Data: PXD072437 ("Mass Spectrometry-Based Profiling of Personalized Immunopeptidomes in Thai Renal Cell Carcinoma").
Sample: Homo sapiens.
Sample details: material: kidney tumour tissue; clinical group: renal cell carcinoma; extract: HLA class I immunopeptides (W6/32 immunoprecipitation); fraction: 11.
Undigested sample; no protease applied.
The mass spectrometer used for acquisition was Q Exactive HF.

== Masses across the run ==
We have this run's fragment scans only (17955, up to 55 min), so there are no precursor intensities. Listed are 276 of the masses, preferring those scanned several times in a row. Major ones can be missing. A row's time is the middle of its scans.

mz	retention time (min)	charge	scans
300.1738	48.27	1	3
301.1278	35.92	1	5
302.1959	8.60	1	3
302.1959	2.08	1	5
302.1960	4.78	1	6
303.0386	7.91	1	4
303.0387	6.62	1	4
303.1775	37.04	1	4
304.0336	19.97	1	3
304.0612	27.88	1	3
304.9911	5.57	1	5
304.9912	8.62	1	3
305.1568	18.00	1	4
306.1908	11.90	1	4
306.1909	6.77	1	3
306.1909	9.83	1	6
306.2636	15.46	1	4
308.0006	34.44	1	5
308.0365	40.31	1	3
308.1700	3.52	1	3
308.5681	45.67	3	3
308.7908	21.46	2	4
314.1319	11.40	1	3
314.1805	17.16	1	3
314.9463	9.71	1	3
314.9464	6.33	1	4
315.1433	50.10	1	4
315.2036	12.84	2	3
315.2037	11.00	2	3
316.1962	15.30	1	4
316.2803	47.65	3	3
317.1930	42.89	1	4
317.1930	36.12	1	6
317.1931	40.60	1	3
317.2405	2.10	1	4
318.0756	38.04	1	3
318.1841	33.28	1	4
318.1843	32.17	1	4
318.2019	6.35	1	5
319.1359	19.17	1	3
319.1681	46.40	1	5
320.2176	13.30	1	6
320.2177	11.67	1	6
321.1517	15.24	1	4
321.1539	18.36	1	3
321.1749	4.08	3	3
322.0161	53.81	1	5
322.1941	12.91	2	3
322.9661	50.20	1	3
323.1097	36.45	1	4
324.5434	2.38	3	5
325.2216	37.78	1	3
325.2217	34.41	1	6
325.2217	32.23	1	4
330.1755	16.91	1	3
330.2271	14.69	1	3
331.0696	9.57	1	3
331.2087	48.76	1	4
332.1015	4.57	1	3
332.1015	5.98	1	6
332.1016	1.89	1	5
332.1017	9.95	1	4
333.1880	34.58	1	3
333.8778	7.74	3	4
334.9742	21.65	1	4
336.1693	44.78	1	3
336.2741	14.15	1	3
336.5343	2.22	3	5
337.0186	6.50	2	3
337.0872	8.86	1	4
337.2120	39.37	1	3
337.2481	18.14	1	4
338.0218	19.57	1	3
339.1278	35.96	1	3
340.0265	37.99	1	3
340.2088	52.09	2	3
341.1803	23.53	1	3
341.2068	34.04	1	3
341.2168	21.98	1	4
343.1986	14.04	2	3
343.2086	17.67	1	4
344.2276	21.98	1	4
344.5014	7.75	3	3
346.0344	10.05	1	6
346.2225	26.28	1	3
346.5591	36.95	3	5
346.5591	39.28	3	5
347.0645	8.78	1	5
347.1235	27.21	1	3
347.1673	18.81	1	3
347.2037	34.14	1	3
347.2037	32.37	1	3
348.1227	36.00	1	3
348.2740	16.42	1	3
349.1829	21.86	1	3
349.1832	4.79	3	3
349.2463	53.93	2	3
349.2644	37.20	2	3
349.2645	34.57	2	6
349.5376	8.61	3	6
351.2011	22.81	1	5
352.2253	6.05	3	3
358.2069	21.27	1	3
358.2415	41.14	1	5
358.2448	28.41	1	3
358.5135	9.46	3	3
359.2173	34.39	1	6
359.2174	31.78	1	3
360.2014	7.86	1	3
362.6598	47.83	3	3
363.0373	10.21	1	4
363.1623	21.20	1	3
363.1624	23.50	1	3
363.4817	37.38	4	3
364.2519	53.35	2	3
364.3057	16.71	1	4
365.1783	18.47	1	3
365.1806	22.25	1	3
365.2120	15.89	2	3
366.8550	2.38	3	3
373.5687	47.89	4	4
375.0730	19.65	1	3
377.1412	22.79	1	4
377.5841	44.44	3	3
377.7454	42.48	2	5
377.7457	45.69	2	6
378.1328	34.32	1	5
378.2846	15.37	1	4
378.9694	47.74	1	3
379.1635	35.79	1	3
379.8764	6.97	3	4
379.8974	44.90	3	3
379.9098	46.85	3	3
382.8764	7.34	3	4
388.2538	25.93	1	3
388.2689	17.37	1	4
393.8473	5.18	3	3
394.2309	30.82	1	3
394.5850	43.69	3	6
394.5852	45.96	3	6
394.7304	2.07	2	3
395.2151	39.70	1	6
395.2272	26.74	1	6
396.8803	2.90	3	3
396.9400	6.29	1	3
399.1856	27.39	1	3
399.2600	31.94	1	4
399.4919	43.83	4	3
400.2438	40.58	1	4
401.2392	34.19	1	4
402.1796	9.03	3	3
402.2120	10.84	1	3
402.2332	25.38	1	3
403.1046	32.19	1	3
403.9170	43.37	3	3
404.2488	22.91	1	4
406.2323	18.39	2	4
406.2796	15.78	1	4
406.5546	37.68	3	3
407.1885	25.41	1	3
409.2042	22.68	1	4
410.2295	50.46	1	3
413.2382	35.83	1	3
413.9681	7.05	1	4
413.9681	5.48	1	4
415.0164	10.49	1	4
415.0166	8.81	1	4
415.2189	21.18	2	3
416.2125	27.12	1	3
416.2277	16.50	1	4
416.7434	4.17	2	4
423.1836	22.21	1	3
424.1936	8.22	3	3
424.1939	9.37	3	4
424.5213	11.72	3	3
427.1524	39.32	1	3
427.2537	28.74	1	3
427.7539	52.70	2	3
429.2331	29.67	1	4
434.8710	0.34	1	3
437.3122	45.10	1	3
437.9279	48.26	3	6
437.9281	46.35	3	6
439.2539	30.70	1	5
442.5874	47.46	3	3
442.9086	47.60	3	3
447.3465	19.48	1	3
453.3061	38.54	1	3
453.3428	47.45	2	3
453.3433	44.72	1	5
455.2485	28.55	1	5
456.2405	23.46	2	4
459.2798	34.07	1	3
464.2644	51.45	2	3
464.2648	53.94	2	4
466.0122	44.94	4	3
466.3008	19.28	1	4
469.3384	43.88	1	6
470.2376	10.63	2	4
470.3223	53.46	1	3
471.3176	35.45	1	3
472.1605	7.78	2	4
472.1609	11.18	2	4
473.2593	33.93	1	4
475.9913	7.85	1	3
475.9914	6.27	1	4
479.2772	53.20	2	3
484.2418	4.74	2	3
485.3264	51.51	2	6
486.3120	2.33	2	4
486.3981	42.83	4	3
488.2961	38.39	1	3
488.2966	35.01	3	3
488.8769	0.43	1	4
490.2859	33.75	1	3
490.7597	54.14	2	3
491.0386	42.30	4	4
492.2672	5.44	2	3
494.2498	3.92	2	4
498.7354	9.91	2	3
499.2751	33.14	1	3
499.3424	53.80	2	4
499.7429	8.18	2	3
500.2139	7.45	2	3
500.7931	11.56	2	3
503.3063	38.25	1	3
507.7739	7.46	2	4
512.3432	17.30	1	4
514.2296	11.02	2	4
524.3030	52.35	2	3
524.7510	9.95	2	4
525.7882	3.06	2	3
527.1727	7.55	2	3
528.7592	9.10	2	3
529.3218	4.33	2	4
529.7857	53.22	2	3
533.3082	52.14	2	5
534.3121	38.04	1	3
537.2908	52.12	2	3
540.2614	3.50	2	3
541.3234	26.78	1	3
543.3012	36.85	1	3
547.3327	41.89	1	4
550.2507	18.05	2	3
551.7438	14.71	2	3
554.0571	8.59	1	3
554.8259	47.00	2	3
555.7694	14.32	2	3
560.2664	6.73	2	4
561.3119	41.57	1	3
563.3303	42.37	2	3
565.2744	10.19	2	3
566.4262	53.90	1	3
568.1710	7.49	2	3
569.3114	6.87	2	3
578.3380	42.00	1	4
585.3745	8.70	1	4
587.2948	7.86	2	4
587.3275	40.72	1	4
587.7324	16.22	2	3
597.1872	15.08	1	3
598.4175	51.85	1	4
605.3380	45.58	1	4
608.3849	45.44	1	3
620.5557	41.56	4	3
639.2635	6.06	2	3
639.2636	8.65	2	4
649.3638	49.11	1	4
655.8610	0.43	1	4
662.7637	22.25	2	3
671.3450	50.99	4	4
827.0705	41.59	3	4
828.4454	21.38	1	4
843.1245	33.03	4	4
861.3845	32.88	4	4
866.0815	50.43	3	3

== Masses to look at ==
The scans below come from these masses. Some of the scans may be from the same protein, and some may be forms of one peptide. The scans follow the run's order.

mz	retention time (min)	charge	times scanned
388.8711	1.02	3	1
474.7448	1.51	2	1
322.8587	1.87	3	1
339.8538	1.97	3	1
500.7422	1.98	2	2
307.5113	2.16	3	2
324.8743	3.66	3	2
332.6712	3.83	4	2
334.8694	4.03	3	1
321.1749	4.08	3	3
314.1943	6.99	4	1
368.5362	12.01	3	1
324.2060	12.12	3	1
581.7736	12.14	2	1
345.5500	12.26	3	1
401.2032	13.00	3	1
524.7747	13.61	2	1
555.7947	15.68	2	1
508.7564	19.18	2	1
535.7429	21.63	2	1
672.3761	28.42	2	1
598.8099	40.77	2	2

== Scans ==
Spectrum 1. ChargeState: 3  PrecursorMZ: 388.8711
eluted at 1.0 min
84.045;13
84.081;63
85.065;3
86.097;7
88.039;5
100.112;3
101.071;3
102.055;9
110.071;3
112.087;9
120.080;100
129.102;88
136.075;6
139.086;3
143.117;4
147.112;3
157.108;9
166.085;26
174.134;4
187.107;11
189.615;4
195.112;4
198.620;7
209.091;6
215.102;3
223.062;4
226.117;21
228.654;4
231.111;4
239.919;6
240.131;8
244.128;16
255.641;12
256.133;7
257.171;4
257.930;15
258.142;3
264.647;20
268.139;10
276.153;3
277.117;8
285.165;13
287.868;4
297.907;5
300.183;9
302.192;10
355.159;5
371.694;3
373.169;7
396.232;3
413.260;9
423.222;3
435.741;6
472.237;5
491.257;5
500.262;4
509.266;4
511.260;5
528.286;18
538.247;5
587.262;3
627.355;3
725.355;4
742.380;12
Proposed sequence: RQKDVDKEF 99%
Protein: Ceruloplasmin (CP, P00450)
Fragment ions: 120.080 is Imm-F | 84.081 is Imm-K-NH3 | 166.085 is y1 | 264.647 is b4 2+ | 528.286 is b4 | 244.128 is KD internal | 285.165 is b2 | 84.045 is Imm-E-H2O | 742.380 is b6 | 255.641 is b4-H2O 2+ | 187.107 is DV-CO internal | 268.139 is b2-NH3 | 112.087 is Imm-R-NH3 | 413.260 is b3 | 102.055 is Imm-E | 277.117 is y2-H2O | 373.169 is DKE internal | 256.133 is b4-NH3 2+ | 198.620 is b3-NH3 2+ | 435.741 is b7 2+ | 472.237 is VDKE internal | 511.260 is b4-NH3 | 88.039 is Imm-D | 355.159 is DKE-H2O internal | 491.257 is b8-H2O 2+ | 538.247 is y4 | 257.171 is a2 | 725.355 is b6-NH3 | 500.262 is b8 2+ | 627.355 is b5 | 371.694 is b6 2+ | 423.222 is y3 | 396.232 is b3-NH3 | 258.142 is KE internal | 101.071 is Imm-Q | 215.102 is DV internal

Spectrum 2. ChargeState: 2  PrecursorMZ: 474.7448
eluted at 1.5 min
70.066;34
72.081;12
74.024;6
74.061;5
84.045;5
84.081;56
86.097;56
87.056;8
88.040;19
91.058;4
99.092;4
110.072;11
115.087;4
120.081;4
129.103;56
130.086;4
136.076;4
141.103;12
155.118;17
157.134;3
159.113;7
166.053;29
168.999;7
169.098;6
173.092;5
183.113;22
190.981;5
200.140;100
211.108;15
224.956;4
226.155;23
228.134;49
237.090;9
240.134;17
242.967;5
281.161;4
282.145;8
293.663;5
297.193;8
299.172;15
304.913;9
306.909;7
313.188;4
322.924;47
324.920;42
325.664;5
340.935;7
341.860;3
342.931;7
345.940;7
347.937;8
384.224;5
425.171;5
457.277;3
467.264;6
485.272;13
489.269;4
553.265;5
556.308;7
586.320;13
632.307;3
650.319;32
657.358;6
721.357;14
Proposed sequence: NLAPKSTAM[+15.9949] 99%
Protein: Replication termination factor 2 (RTF2, Q9BY42)
Fragment ions: 200.140 is a2 | 86.097 is Imm-L/I | 84.081 is Imm-K-NH3 | 228.134 is b2 | 70.066 is Imm-P | 650.319 is y6 | 166.053 is y1 | 226.155 is PK internal | 299.172 is b3 | 211.108 is b2-NH3 | 721.357 is y7 | 485.272 is PKSTA internal | 586.320 is y6-CH4SO | 141.103 is AP-CO internal | 237.090 is y2 | 87.056 is a1 | 282.145 is b3-NH3 | 297.193 is APK internal | 169.098 is AP internal | 657.358 is y7-CH4SO | 325.664 is y6 2+ | 173.092 is y2-CH4SO | 553.265 is y5 | 425.171 is y4 | 293.663 is y6-CH4SO 2+ | 74.061 is Imm-T | 384.224 is APKS internal | 313.188 is PKS internal | 281.161 is b3-H2O | 489.269 is y5-CH4SO | 632.307 is y6-H2O

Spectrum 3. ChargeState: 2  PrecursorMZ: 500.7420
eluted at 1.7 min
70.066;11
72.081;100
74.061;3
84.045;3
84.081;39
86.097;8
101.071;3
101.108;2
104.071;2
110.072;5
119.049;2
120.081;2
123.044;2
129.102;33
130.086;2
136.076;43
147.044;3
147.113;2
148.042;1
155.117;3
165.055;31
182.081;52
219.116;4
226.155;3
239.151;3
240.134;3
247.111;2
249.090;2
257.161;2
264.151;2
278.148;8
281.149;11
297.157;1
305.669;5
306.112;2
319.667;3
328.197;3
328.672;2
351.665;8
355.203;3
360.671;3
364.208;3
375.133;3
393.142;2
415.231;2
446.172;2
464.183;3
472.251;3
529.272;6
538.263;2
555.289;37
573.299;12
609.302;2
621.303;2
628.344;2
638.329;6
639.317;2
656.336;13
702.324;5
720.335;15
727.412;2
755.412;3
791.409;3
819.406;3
Proposed sequence: KQASGTM[+15.9949]VY 99%
Protein: Myeloid cell nuclear differentiation antigen (MNDA, P41218)
Fragment ions: 72.081 is Imm-V | 182.081 is y1 | 136.076 is Imm-Y | 84.081 is Imm-K-NH3 | 555.289 is b6-H2O | 720.335 is b7 | 656.336 is b7-CH4SO | 573.299 is b6 | 281.149 is y2 | 278.148 is b6-H2O 2+ | 351.665 is b7-H2O 2+ | 702.324 is b7-H2O | 219.116 is M[+15.9949]V-CO internal | 791.409 is a8 | 819.406 is b8 | 328.197 is b3 | 84.045 is Imm-Q-NH3 | 101.071 is Imm-Q | 74.061 is Imm-T | 239.151 is b2-H2O | 240.134 is b2-NH3 | 360.671 is b7 2+ | 472.251 is b5 | 101.108 is a1 | 257.161 is b2 | 393.142 is SGTM[+15.9949] internal | 306.112 is GTM[+15.9949] internal | 415.231 is b4 | 249.090 is TM[+15.9949] internal | 247.111 is M[+15.9949]V internal

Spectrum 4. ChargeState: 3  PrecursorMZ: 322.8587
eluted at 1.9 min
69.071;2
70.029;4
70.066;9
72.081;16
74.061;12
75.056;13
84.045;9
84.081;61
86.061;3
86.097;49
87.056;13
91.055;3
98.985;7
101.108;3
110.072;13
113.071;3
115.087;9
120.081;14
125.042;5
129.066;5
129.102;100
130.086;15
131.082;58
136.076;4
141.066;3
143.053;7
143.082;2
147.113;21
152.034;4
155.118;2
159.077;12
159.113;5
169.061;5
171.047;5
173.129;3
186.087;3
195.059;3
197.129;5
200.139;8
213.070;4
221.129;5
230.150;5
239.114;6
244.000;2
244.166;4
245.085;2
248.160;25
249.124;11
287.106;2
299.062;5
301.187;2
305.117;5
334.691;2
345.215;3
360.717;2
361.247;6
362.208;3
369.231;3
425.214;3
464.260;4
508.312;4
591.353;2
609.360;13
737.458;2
Proposed sequence: SAAKTFITK 99%
Protein: PH-interacting protein (PHIP, Q8WWQ0)
Fragment ions: 129.102 is y1-H2O | 84.081 is Imm-K-NH3 | 131.082 is a2 | 86.097 is Imm-L/I | 248.160 is y2 | 147.113 is y1 | 130.086 is y1-NH3 | 120.081 is Imm-F | 609.360 is y5 | 74.061 is y1 2+ | 159.077 is b2 | 361.247 is y3 | 230.150 is y2-H2O | 221.129 is b5-H2O 2+ | 508.312 is y4 | 101.108 is Imm-K | 141.066 is b2-H2O | 369.231 is y6 2+ | 362.208 is TFI internal | 591.353 is y5-H2O | 360.717 is y6-NH3 2+ | 737.458 is y6 | 301.187 is AKT internal

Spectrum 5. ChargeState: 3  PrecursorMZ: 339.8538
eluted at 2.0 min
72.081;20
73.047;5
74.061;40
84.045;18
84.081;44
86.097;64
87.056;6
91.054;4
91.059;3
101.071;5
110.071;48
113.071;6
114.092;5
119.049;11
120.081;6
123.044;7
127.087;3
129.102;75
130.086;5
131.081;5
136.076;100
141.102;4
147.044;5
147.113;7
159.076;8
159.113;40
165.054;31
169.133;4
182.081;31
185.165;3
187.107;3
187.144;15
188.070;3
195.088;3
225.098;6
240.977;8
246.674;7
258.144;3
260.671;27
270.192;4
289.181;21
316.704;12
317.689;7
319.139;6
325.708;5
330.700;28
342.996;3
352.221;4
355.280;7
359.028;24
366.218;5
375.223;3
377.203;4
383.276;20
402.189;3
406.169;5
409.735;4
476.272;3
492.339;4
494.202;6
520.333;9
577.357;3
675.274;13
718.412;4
Proposed sequence: RIIHGTASY 99%
Protein: Ensconsin (MAP7, Q14244)
Fragment ions: 136.076 is Imm-Y | 86.097 is Imm-L/I | 110.071 is Imm-H | 74.061 is Imm-T | 182.081 is y1 | 330.700 is b6-H2O 2+ | 260.671 is b4 2+ | 289.181 is b5 2+ | 383.276 is b3 | 520.333 is b4 | 159.076 is GT internal | 355.280 is a3 | 131.081 is GT-CO internal | 366.218 is b7-H2O 2+ | 270.192 is b2 | 409.735 is b8-H2O 2+ | 492.339 is a4 | 375.223 is b7 2+ | 577.357 is b5 | 127.087 is b2-NH3 2+ | 195.088 is HG internal

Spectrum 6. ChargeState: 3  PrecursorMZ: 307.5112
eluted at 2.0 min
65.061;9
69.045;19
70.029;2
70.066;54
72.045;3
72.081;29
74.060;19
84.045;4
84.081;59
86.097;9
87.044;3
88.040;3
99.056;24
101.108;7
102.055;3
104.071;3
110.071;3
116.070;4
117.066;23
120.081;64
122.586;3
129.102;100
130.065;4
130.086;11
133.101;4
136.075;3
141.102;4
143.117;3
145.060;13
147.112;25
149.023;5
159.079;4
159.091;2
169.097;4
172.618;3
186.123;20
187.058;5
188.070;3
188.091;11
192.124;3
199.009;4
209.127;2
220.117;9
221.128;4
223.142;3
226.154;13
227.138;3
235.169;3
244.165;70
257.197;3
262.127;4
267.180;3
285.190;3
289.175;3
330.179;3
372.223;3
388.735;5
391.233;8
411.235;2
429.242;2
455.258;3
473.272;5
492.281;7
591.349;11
Proposed sequence: GSGKVTFPK 99%
Protein: Neuroblast differentiation-associated protein AHNAK (AHNAK, Q09666)
Fragment ions: 129.102 is y1-H2O | 244.165 is y2 | 120.081 is Imm-F | 84.081 is Imm-K-NH3 | 70.066 is Imm-P | 72.081 is Imm-V | 147.112 is y1 | 117.066 is a2 | 186.123 is GK internal | 74.060 is y1 2+ | 145.060 is b2 | 226.154 is y2-H2O | 591.349 is y5 | 130.086 is y1-NH3 | 391.233 is y3 | 101.108 is Imm-K | 492.281 is y4 | 388.735 is y7 2+ | 122.586 is y2 2+ | 285.190 is GKV internal | 227.138 is y2-NH3 | 372.223 is SGKV internal | 330.179 is b4 | 411.235 is b5-H2O | 429.242 is b5

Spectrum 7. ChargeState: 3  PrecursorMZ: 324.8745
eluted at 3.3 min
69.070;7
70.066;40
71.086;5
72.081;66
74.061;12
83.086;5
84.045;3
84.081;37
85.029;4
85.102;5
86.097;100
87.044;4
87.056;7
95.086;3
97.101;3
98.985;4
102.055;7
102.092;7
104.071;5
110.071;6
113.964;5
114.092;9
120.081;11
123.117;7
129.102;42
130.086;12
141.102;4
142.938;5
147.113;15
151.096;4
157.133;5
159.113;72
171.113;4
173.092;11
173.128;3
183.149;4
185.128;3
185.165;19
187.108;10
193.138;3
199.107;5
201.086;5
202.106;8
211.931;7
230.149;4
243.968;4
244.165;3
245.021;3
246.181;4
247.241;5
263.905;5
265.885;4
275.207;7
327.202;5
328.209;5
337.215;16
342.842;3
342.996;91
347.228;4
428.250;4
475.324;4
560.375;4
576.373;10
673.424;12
Proposed sequence: LVSDIKAVK 70%
Protein: Tetraspanin-17 (TSPAN17, Q96FV3), if the peptide is right
Fragment ions: 86.097 is Imm-L/I | 159.113 is y3 2+ | 72.081 is Imm-V | 129.102 is y1-H2O | 84.081 is Imm-K-NH3 | 185.165 is a2 | 337.215 is y6 2+ | 147.113 is y1 | 130.086 is y1-NH3 | 673.424 is y6 | 74.061 is y1 2+ | 187.108 is VS internal | 328.209 is y6-H2O 2+ | 171.113 is AV internal | 246.181 is y2 | 428.250 is DIKA internal

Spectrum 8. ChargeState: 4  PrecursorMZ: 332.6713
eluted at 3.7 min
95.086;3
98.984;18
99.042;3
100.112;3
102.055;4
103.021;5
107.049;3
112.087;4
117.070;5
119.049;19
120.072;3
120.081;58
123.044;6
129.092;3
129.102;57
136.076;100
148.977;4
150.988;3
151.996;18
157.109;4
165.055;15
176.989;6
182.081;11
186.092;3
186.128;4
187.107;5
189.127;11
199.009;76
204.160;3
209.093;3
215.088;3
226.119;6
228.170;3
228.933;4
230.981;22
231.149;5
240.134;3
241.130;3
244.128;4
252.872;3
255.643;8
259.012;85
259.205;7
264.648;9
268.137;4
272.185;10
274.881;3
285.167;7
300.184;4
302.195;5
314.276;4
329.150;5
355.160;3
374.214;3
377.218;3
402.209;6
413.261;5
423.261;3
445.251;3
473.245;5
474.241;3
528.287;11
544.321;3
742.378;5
Compared with scan 1, the neutral mass is about 163.06 Da heavier. Shared peaks include scan 1's b2, b3, b4, b4 2+ and b6. Moved by the same mass: scan 1's y1 to 329.150 (y2 here).
Proposed sequence: RQKDVDKEFY 99%
Protein: Ceruloplasmin (CP, P00450)
Fragment ions: 136.076 is Imm-Y | 120.081 is Imm-F | 528.287 is b4 | 182.081 is y1 | 264.648 is b4 2+ | 255.643 is b4-H2O 2+ | 285.167 is b2 | 742.378 is b6 | 413.261 is b3 | 329.150 is y2 | 102.055 is Imm-E | 112.087 is Imm-R-NH3 | 268.137 is b2-NH3

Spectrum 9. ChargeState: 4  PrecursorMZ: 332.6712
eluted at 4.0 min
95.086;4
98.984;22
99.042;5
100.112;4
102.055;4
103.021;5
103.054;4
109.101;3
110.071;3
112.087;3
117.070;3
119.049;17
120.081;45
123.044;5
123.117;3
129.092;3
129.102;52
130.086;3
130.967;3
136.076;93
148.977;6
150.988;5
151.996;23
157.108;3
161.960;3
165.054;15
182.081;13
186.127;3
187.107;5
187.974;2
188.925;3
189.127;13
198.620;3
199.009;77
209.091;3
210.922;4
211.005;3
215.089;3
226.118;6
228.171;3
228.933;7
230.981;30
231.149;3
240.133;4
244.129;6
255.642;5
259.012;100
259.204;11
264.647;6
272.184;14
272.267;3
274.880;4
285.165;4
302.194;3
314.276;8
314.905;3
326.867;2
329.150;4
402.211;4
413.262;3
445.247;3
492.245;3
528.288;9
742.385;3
The same precursor as scan 8 and at about the same time. Recurring here: scan 8's b2, b3, b4, b4 2+, b6, y1 and y2.
Proposed sequence: RQKDVDKEFY 99%
Protein: Ceruloplasmin (CP, P00450)
Fragment ions: 136.076 is Imm-Y | 120.081 is Imm-F | 182.081 is y1 | 528.288 is b4 | 264.647 is b4 2+ | 255.642 is b4-H2O 2+ | 285.165 is b2 | 102.055 is Imm-E | 329.150 is y2 | 413.262 is b3 | 742.385 is b6 | 198.620 is b3-NH3 2+ | 112.087 is Imm-R-NH3

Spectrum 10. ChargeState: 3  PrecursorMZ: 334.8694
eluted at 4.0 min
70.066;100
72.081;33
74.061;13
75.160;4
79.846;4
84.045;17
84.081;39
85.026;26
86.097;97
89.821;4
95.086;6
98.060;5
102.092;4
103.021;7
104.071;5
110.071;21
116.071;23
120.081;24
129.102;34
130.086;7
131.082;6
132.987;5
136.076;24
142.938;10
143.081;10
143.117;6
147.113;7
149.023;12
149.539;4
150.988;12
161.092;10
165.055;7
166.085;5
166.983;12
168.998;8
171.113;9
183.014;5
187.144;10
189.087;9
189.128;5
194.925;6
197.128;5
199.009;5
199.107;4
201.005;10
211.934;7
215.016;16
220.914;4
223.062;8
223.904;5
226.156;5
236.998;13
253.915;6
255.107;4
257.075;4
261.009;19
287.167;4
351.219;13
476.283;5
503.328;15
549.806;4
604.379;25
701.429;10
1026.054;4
Proposed sequence: STIPTSRLK 99%
Protein: Plasma membrane calcium-transporting ATPase 1 (ATP2B1, P20020)
Fragment ions: 70.066 is Imm-P | 86.097 is Imm-L/I | 84.081 is Imm-K-NH3 | 129.102 is y1-H2O | 604.379 is y5 | 503.328 is y4 | 351.219 is y6 2+ | 74.061 is y1 2+ | 701.429 is y6 | 161.092 is a2 | 189.087 is b2 | 147.113 is y1 | 130.086 is y1-NH3

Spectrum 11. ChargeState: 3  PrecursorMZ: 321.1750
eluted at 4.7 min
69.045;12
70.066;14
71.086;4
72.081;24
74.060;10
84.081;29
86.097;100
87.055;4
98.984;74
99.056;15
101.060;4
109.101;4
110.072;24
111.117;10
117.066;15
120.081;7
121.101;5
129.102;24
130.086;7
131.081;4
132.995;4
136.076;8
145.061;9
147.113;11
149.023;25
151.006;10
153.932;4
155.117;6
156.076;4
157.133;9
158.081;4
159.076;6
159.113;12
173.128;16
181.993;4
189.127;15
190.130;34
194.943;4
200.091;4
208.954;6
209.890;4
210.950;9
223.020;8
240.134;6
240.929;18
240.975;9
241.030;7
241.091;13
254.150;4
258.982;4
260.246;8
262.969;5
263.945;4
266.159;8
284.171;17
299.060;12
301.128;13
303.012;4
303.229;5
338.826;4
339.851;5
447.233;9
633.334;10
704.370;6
Proposed sequence: GSLASVYHK 99%
Protein: AP-2 complex subunit beta (AP2B1, P63010)
Fragment ions: 86.097 is Imm-L/I | 84.081 is Imm-K-NH3 | 110.072 is Imm-H | 129.102 is y1-H2O | 72.081 is Imm-V | 284.171 is y2 | 117.066 is a2 | 147.113 is y1 | 74.060 is y1 2+ | 633.334 is y5 | 145.061 is b2 | 447.233 is y3 | 266.159 is y2-H2O | 136.076 is Imm-Y | 130.086 is y1-NH3 | 704.370 is y6 | 240.134 is b3-H2O

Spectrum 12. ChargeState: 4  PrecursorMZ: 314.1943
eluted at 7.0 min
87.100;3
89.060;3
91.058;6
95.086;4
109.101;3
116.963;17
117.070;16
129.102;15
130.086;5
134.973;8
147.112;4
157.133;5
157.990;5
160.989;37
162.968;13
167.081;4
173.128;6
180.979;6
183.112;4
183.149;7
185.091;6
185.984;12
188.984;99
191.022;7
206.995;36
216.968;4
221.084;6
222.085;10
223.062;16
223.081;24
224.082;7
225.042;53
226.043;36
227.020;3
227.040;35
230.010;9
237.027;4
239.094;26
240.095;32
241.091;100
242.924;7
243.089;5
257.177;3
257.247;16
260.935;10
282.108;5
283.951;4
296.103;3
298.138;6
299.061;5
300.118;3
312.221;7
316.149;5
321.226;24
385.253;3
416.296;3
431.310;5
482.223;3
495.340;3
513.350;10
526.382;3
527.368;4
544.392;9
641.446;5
Proposed sequence: VTDPSIPIRKK 90%
Protein: ETS-related transcription factor Elf-4 (ELF4, Q99607)
Fragment ions: 321.226 is y5 2+ | 129.102 is y1-H2O | 544.392 is y4 | 173.128 is a2 | 298.138 is b3-H2O | 641.446 is y5 | 431.310 is y3 | 130.086 is y1-NH3 | 316.149 is b3 | 147.112 is y1 | 183.112 is b2-H2O | 527.368 is y4-NH3 | 482.223 is b5-H2O | 526.382 is y4-H2O

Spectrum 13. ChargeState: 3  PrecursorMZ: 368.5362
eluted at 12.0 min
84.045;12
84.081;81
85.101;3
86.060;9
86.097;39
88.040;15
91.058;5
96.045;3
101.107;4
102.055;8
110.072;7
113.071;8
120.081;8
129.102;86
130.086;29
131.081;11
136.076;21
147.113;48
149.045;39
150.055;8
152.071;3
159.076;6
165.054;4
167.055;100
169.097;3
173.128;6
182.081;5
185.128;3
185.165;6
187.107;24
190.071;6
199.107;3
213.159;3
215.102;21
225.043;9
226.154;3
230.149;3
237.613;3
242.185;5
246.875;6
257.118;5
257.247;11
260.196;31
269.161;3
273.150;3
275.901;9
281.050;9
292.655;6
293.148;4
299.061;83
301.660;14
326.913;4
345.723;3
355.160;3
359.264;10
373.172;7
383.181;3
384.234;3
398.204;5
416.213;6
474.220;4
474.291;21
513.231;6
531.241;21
Proposed sequence: GTKEDVDVLK 99%
Protein: Replication termination factor 2 (RTF2, Q9BY42)
Fragment ions: 129.102 is y1-H2O | 84.081 is Imm-K-NH3 | 147.113 is y1 | 86.097 is Imm-L/I | 260.196 is y2 | 130.086 is y1-NH3 | 531.241 is b5 | 474.291 is y4 | 88.040 is Imm-D | 84.045 is Imm-E-H2O | 131.081 is a2 | 359.264 is y3 | 102.055 is Imm-E | 373.172 is b7 2+ | 513.231 is b5-H2O | 416.213 is b4 | 159.076 is b2 | 242.185 is y2-H2O | 398.204 is b4-H2O | 257.118 is b5-H2O 2+ | 101.107 is Imm-K | 474.220 is TKED internal | 273.150 is y7 3+ | 269.161 is b3-H2O

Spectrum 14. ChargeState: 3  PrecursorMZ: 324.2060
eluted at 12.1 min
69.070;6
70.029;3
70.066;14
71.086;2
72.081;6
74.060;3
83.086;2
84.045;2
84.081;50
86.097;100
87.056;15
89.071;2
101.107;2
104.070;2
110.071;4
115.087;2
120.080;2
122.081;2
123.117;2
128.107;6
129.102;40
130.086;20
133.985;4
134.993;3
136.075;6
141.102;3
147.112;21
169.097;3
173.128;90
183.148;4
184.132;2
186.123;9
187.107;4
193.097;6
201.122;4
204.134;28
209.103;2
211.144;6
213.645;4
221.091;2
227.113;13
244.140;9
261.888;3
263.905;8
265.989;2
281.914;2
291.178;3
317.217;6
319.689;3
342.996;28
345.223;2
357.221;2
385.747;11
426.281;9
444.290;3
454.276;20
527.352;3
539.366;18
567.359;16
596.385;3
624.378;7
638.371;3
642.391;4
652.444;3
Proposed sequence: SLRVPASLK 85%
Protein: Phospholipid phosphatase 4 (PLPP4, Q5VZY2)
Fragment ions: 86.097 is Imm-L/I | 173.128 is a2 | 84.081 is Imm-K-NH3 | 129.102 is y1-H2O | 147.112 is y1 | 130.086 is y1-NH3 | 70.066 is Imm-P | 385.747 is y7 2+ | 624.378 is b6 | 72.081 is Imm-V | 201.122 is b2 | 596.385 is y6-H2O | 74.060 is y1 2+ | 141.102 is PA-CO internal | 169.097 is PA internal | 101.107 is Imm-K | 357.221 is b3

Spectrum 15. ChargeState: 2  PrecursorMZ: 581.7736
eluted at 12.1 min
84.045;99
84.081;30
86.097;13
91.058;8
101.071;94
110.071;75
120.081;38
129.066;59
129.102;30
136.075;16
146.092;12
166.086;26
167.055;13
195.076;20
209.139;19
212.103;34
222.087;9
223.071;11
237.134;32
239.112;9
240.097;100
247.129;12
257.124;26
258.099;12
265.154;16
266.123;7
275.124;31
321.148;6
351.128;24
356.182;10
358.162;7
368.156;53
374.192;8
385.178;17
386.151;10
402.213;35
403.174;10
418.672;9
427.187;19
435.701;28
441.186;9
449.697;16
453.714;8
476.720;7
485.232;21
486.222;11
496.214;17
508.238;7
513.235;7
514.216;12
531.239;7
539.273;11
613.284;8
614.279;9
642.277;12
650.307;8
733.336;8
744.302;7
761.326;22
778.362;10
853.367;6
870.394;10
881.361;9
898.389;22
Proposed sequence: [-17.0265]-QQQQQHHVF 99%
Protein: Protein transport protein Sec31A (SEC31A, O94979)
Fragment ions: 240.097 is b2 | 84.045 is a1 | 101.071 is Imm-Q | 110.071 is Imm-H | 368.156 is b3 | 120.081 is Imm-F | 402.213 is y3 | 212.103 is a2 | 237.134 is HV internal | 275.124 is HH internal | 257.124 is QQ internal | 166.086 is y1 | 351.128 is b3-NH3 | 898.389 is b7 | 761.326 is b6 | 209.139 is HV-CO internal | 496.214 is b4 | 449.697 is b7 2+ | 265.154 is y2 | 247.129 is HH-CO internal | 223.071 is b2-NH3 | 539.273 is y4 | 778.362 is y6-NH3 | 870.394 is a7 | 222.087 is b2-H2O | 881.361 is b7-NH3 | 441.186 is b7-NH3 2+ | 453.714 is y7-NH3 2+ | 733.336 is a6 | 374.192 is HHV internal | 650.307 is y5-NH3 | 531.239 is QQHH internal | 744.302 is b6-NH3 | 266.123 is QH internal

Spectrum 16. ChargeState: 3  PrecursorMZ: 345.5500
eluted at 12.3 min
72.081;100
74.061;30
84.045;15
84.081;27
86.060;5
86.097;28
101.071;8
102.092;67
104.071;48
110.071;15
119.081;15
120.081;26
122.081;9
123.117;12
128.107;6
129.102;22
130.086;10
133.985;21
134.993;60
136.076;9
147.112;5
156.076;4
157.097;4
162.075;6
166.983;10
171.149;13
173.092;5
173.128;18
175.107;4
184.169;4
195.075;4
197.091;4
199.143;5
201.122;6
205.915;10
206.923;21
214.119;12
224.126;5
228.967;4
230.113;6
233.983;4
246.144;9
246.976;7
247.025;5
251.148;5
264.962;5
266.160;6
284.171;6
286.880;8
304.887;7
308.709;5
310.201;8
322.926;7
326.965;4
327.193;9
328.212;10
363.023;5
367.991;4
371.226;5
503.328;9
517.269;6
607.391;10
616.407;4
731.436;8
Proposed sequence: VVTQPLLHK 90%
Protein: Serine/threonine-protein kinase 11-interacting protein (STK11IP, Q8N1F8)
Fragment ions: 72.081 is Imm-V | 74.061 is y1 2+ | 86.097 is Imm-L/I | 84.081 is Imm-K-NH3 | 129.102 is y1-H2O | 110.071 is Imm-H | 84.045 is Imm-Q-NH3 | 171.149 is a2 | 607.391 is y5 | 130.086 is y1-NH3 | 101.071 is Imm-Q | 284.171 is y2 | 266.160 is y2-H2O | 147.112 is y1 | 199.143 is b2

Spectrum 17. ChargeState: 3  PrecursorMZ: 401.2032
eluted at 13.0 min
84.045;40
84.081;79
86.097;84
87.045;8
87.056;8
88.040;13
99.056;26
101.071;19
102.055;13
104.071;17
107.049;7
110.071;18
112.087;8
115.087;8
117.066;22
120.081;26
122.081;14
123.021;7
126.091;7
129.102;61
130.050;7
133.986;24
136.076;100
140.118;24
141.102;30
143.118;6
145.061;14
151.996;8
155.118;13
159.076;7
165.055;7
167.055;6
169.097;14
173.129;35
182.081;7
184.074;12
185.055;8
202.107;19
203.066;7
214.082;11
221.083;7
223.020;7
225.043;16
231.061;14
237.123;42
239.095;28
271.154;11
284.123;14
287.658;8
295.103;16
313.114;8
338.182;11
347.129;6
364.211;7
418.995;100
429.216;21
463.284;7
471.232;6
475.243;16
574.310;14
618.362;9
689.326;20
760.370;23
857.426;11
Proposed sequence: GSSLPADVHRY 99%
Protein: Lipid scramblase CLPTM1L (CLPTM1L, Q96KA5)
Fragment ions: 136.076 is Imm-Y | 86.097 is Imm-L/I | 760.370 is y6 | 117.066 is a2 | 429.216 is y7 2+ | 110.071 is Imm-H | 475.243 is y3 | 145.061 is b2 | 574.310 is y4 | 284.123 is PAD internal | 88.040 is Imm-D | 857.426 is y7 | 338.182 is y2 | 214.082 is b3-H2O | 287.658 is y4 2+ | 112.087 is Imm-R-NH3 | 182.081 is y1

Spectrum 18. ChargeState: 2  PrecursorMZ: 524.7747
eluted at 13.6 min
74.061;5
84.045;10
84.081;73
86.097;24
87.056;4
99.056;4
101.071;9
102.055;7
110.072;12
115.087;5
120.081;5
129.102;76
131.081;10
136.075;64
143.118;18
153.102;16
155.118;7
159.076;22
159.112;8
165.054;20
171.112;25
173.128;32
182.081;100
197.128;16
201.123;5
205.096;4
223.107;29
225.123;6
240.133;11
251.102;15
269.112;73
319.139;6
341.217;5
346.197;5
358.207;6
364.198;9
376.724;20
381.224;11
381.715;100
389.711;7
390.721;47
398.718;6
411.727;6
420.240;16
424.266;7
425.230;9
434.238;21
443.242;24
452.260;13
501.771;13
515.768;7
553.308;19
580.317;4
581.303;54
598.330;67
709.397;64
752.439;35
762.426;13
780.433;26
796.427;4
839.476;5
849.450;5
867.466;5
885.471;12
Proposed sequence: [-17.0265]-QLRAEKASY 99%
Protein: Nuclear mitotic apparatus protein 1 (NUMA1, Q14980)
Fragment ions: 381.715 is b7-H2O 2+ | 182.081 is y1 | 84.081 is Imm-K-NH3 | 269.112 is y2 | 136.075 is Imm-Y | 709.397 is b6 | 581.303 is b5 | 390.721 is b7 2+ | 752.439 is a7 | 780.433 is b7 | 86.097 is Imm-L/I | 159.076 is AS internal | 434.238 is b8 2+ | 553.308 is a5 | 197.128 is a2 | 251.102 is y2-H2O | 452.260 is b4 | 762.426 is b7-H2O | 381.224 is b3 | 131.081 is AS-CO internal | 84.045 is a1 | 101.071 is Imm-Q | 364.198 is b3-NH3 | 425.230 is b8-H2O 2+ | 515.768 is prec-H2O 2+ | 102.055 is Imm-E | 424.266 is a4 | 225.123 is b2 | 867.466 is b8 | 346.197 is b6-H2O 2+ | 839.476 is a8 | 849.450 is b8-H2O

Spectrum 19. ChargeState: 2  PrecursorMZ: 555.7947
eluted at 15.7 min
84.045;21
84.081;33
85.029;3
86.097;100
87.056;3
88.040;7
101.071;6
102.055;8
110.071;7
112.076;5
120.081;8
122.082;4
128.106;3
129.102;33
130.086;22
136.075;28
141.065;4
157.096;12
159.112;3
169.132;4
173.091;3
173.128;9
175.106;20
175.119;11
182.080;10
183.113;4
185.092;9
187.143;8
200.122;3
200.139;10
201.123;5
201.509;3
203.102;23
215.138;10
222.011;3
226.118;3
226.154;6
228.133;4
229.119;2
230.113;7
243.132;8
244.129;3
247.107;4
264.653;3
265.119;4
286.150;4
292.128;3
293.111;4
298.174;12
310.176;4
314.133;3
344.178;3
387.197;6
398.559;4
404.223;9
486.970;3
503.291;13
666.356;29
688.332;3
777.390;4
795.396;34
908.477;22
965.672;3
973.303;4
Proposed sequence: TTIEYVTQR 99%
Protein: Glutamate receptor ionotropic, kainate 3 (GRIK3, Q13003)
Fragment ions: 86.097 is Imm-L/I | 795.396 is y6 | 666.356 is y5 | 136.075 is Imm-Y | 203.102 is b2 | 908.477 is y7 | 84.045 is Imm-E-H2O | 175.106 is a2 | 503.291 is y4 | 298.174 is b3-H2O | 175.119 is y1 | 215.138 is TI internal | 404.223 is y3 | 173.128 is VT-CO internal | 185.092 is b2-H2O | 187.143 is TI-CO internal | 102.055 is Imm-E | 243.132 is IE internal | 230.113 is TQ internal | 101.071 is Imm-Q | 387.197 is y3-NH3 | 201.123 is VT internal | 293.111 is EY internal | 777.390 is y6-H2O | 286.150 is y2-NH3 | 265.119 is EY-CO internal | 183.113 is VT-H2O internal | 344.178 is TIE internal

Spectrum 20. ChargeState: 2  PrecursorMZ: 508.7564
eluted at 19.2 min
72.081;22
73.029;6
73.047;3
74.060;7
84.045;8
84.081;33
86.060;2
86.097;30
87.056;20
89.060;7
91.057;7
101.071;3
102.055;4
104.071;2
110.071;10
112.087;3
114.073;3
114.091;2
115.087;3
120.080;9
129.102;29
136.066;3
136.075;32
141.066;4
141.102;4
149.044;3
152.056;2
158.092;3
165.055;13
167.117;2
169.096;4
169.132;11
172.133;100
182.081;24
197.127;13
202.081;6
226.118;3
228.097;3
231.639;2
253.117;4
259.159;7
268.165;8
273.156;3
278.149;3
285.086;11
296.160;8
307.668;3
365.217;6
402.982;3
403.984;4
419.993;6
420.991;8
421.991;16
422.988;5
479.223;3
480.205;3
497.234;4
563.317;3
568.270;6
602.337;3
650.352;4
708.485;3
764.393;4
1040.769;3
Proposed sequence: PVAPPTSNAY 99%
Protein: Protein transport protein Sec31A (SEC31A, O94979)
Fragment ions: 136.075 is Imm-Y | 182.081 is y1 | 72.081 is Imm-V | 87.056 is Imm-N | 197.127 is b2 | 169.132 is a2 | 268.165 is b3 | 296.160 is PPT internal | 74.060 is Imm-T | 568.270 is PPTSNA internal | 365.217 is b4 | 764.393 is b8 | 497.234 is PPTSN internal | 650.352 is b7 | 253.117 is y2 | 563.317 is b6 | 278.149 is PPT-H2O internal

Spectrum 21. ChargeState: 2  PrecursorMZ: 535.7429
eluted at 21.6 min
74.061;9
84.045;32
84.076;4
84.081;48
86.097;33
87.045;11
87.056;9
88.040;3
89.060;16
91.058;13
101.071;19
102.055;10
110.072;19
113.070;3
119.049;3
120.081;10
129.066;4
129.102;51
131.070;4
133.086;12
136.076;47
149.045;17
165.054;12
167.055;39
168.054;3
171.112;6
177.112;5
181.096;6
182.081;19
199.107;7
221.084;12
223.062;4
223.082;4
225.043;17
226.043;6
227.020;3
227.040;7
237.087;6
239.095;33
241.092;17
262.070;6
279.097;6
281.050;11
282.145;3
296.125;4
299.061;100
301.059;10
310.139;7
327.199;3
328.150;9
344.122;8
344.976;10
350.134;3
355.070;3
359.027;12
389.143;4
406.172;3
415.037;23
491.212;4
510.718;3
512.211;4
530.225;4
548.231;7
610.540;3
Proposed sequence: PTEYGVQNY 90%
Protein: Cilia- and flagella-associated protein 251 (CFAP251, Q8TBY9)
Fragment ions: 136.076 is Imm-Y | 84.045 is Imm-E-H2O | 101.071 is Imm-Q | 182.081 is y1 | 102.055 is Imm-E | 328.150 is b3 | 87.056 is Imm-N | 74.061 is Imm-T | 310.139 is b3-H2O | 548.231 is b5 | 199.107 is b2 | 171.112 is a2 | 279.097 is y2-NH3 | 181.096 is b2-H2O | 530.225 is b5-H2O | 296.125 is y2 | 491.212 is b4 | 406.172 is y3-H2O

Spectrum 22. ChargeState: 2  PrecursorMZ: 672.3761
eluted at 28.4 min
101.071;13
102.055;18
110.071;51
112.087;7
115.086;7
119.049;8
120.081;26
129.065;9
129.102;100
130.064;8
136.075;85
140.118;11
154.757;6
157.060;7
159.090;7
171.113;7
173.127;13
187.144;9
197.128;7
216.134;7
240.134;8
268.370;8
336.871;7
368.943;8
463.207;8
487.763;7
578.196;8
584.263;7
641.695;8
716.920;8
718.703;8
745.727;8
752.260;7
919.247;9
Proposed sequence: unassigned

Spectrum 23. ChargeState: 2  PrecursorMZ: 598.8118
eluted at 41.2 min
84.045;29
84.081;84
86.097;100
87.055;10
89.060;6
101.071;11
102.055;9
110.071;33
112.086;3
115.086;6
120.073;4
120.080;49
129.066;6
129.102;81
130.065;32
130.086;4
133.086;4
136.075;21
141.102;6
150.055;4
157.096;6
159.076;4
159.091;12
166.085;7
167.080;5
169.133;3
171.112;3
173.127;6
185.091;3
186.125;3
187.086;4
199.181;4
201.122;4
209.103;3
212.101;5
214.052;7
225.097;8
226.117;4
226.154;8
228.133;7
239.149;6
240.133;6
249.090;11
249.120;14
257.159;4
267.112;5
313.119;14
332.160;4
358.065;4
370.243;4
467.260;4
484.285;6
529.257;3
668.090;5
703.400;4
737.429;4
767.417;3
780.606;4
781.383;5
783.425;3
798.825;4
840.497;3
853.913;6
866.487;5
Proposed sequence: KQINLWTM[+15.9949]F 99%
Protein: AT-rich interactive domain-containing protein 5B (ARID5B, Q14865)
Fragment ions: 86.097 is Imm-L/I | 84.081 is Imm-K-NH3 | 120.080 is Imm-F | 84.045 is Imm-Q-NH3 | 249.120 is y2-CH4SO | 313.119 is y2 | 159.091 is Imm-W | 101.071 is Imm-Q | 87.055 is Imm-N | 166.085 is y1 | 239.149 is b2-H2O | 240.133 is b2-NH3 | 484.285 is b4 | 866.487 is b7-H2O | 467.260 is b4-NH3 | 370.243 is b3 | 257.159 is b2

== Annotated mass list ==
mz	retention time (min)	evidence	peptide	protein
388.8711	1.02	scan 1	RQKDVDKEF	CP
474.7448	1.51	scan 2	NLAPKSTAM[+15.9949]	RTF2
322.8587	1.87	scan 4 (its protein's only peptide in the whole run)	SAAKTFITK	PHIP (rests on one peptide)
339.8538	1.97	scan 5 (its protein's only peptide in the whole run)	RIIHGTASY	MAP7 (rests on one peptide)
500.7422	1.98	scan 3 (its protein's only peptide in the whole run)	KQASGTM[+15.9949]VY	MNDA (rests on one peptide)
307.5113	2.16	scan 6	GSGKVTFPK	AHNAK
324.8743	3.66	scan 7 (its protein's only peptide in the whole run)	LVSDIKAVK (uncertain)	TSPAN17, if the peptide is right (rests on one peptide)
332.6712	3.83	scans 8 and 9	RQKDVDKEFY	CP
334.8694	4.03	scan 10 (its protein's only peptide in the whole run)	STIPTSRLK	ATP2B1 (rests on one peptide)
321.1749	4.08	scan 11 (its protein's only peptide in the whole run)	GSLASVYHK	AP2B1 (rests on one peptide)
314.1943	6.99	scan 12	VTDPSIPIRKK	ELF4
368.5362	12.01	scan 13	GTKEDVDVLK	RTF2
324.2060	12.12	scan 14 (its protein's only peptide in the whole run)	SLRVPASLK	PLPP4 (rests on one peptide)
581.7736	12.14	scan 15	[-17.0265]-QQQQQHHVF	SEC31A
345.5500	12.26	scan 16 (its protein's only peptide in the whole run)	VVTQPLLHK	STK11IP (rests on one peptide)
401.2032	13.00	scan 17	GSSLPADVHRY	CLPTM1L
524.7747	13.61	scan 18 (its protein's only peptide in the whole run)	[-17.0265]-QLRAEKASY	NUMA1 (rests on one peptide)
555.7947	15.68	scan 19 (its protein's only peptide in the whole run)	TTIEYVTQR	GRIK3 (rests on one peptide)
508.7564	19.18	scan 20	PVAPPTSNAY	SEC31A
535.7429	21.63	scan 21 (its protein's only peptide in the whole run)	PTEYGVQNY	CFAP251 (rests on one peptide)
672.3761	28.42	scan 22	no label	-
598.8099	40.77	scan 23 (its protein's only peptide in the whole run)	KQINLWTM[+15.9949]F	ARID5B (rests on one peptide)

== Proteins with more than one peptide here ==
- Scans 1, 8 and 9: 2 peptides of Ceruloplasmin (CP, P00450). These scans cover residues 570-579 of its 1065 residues.
- Scans 2 and 13: 2 peptides of Replication termination factor 2 (RTF2, Q9BY42). These scans cover residues 174-183 and 241-249 of its 306 residues.
- Scans 15 and 20: 2 peptides of Protein transport protein Sec31A (SEC31A, O94979). These scans cover residues 420-428 and 898-907 of its 1220 residues.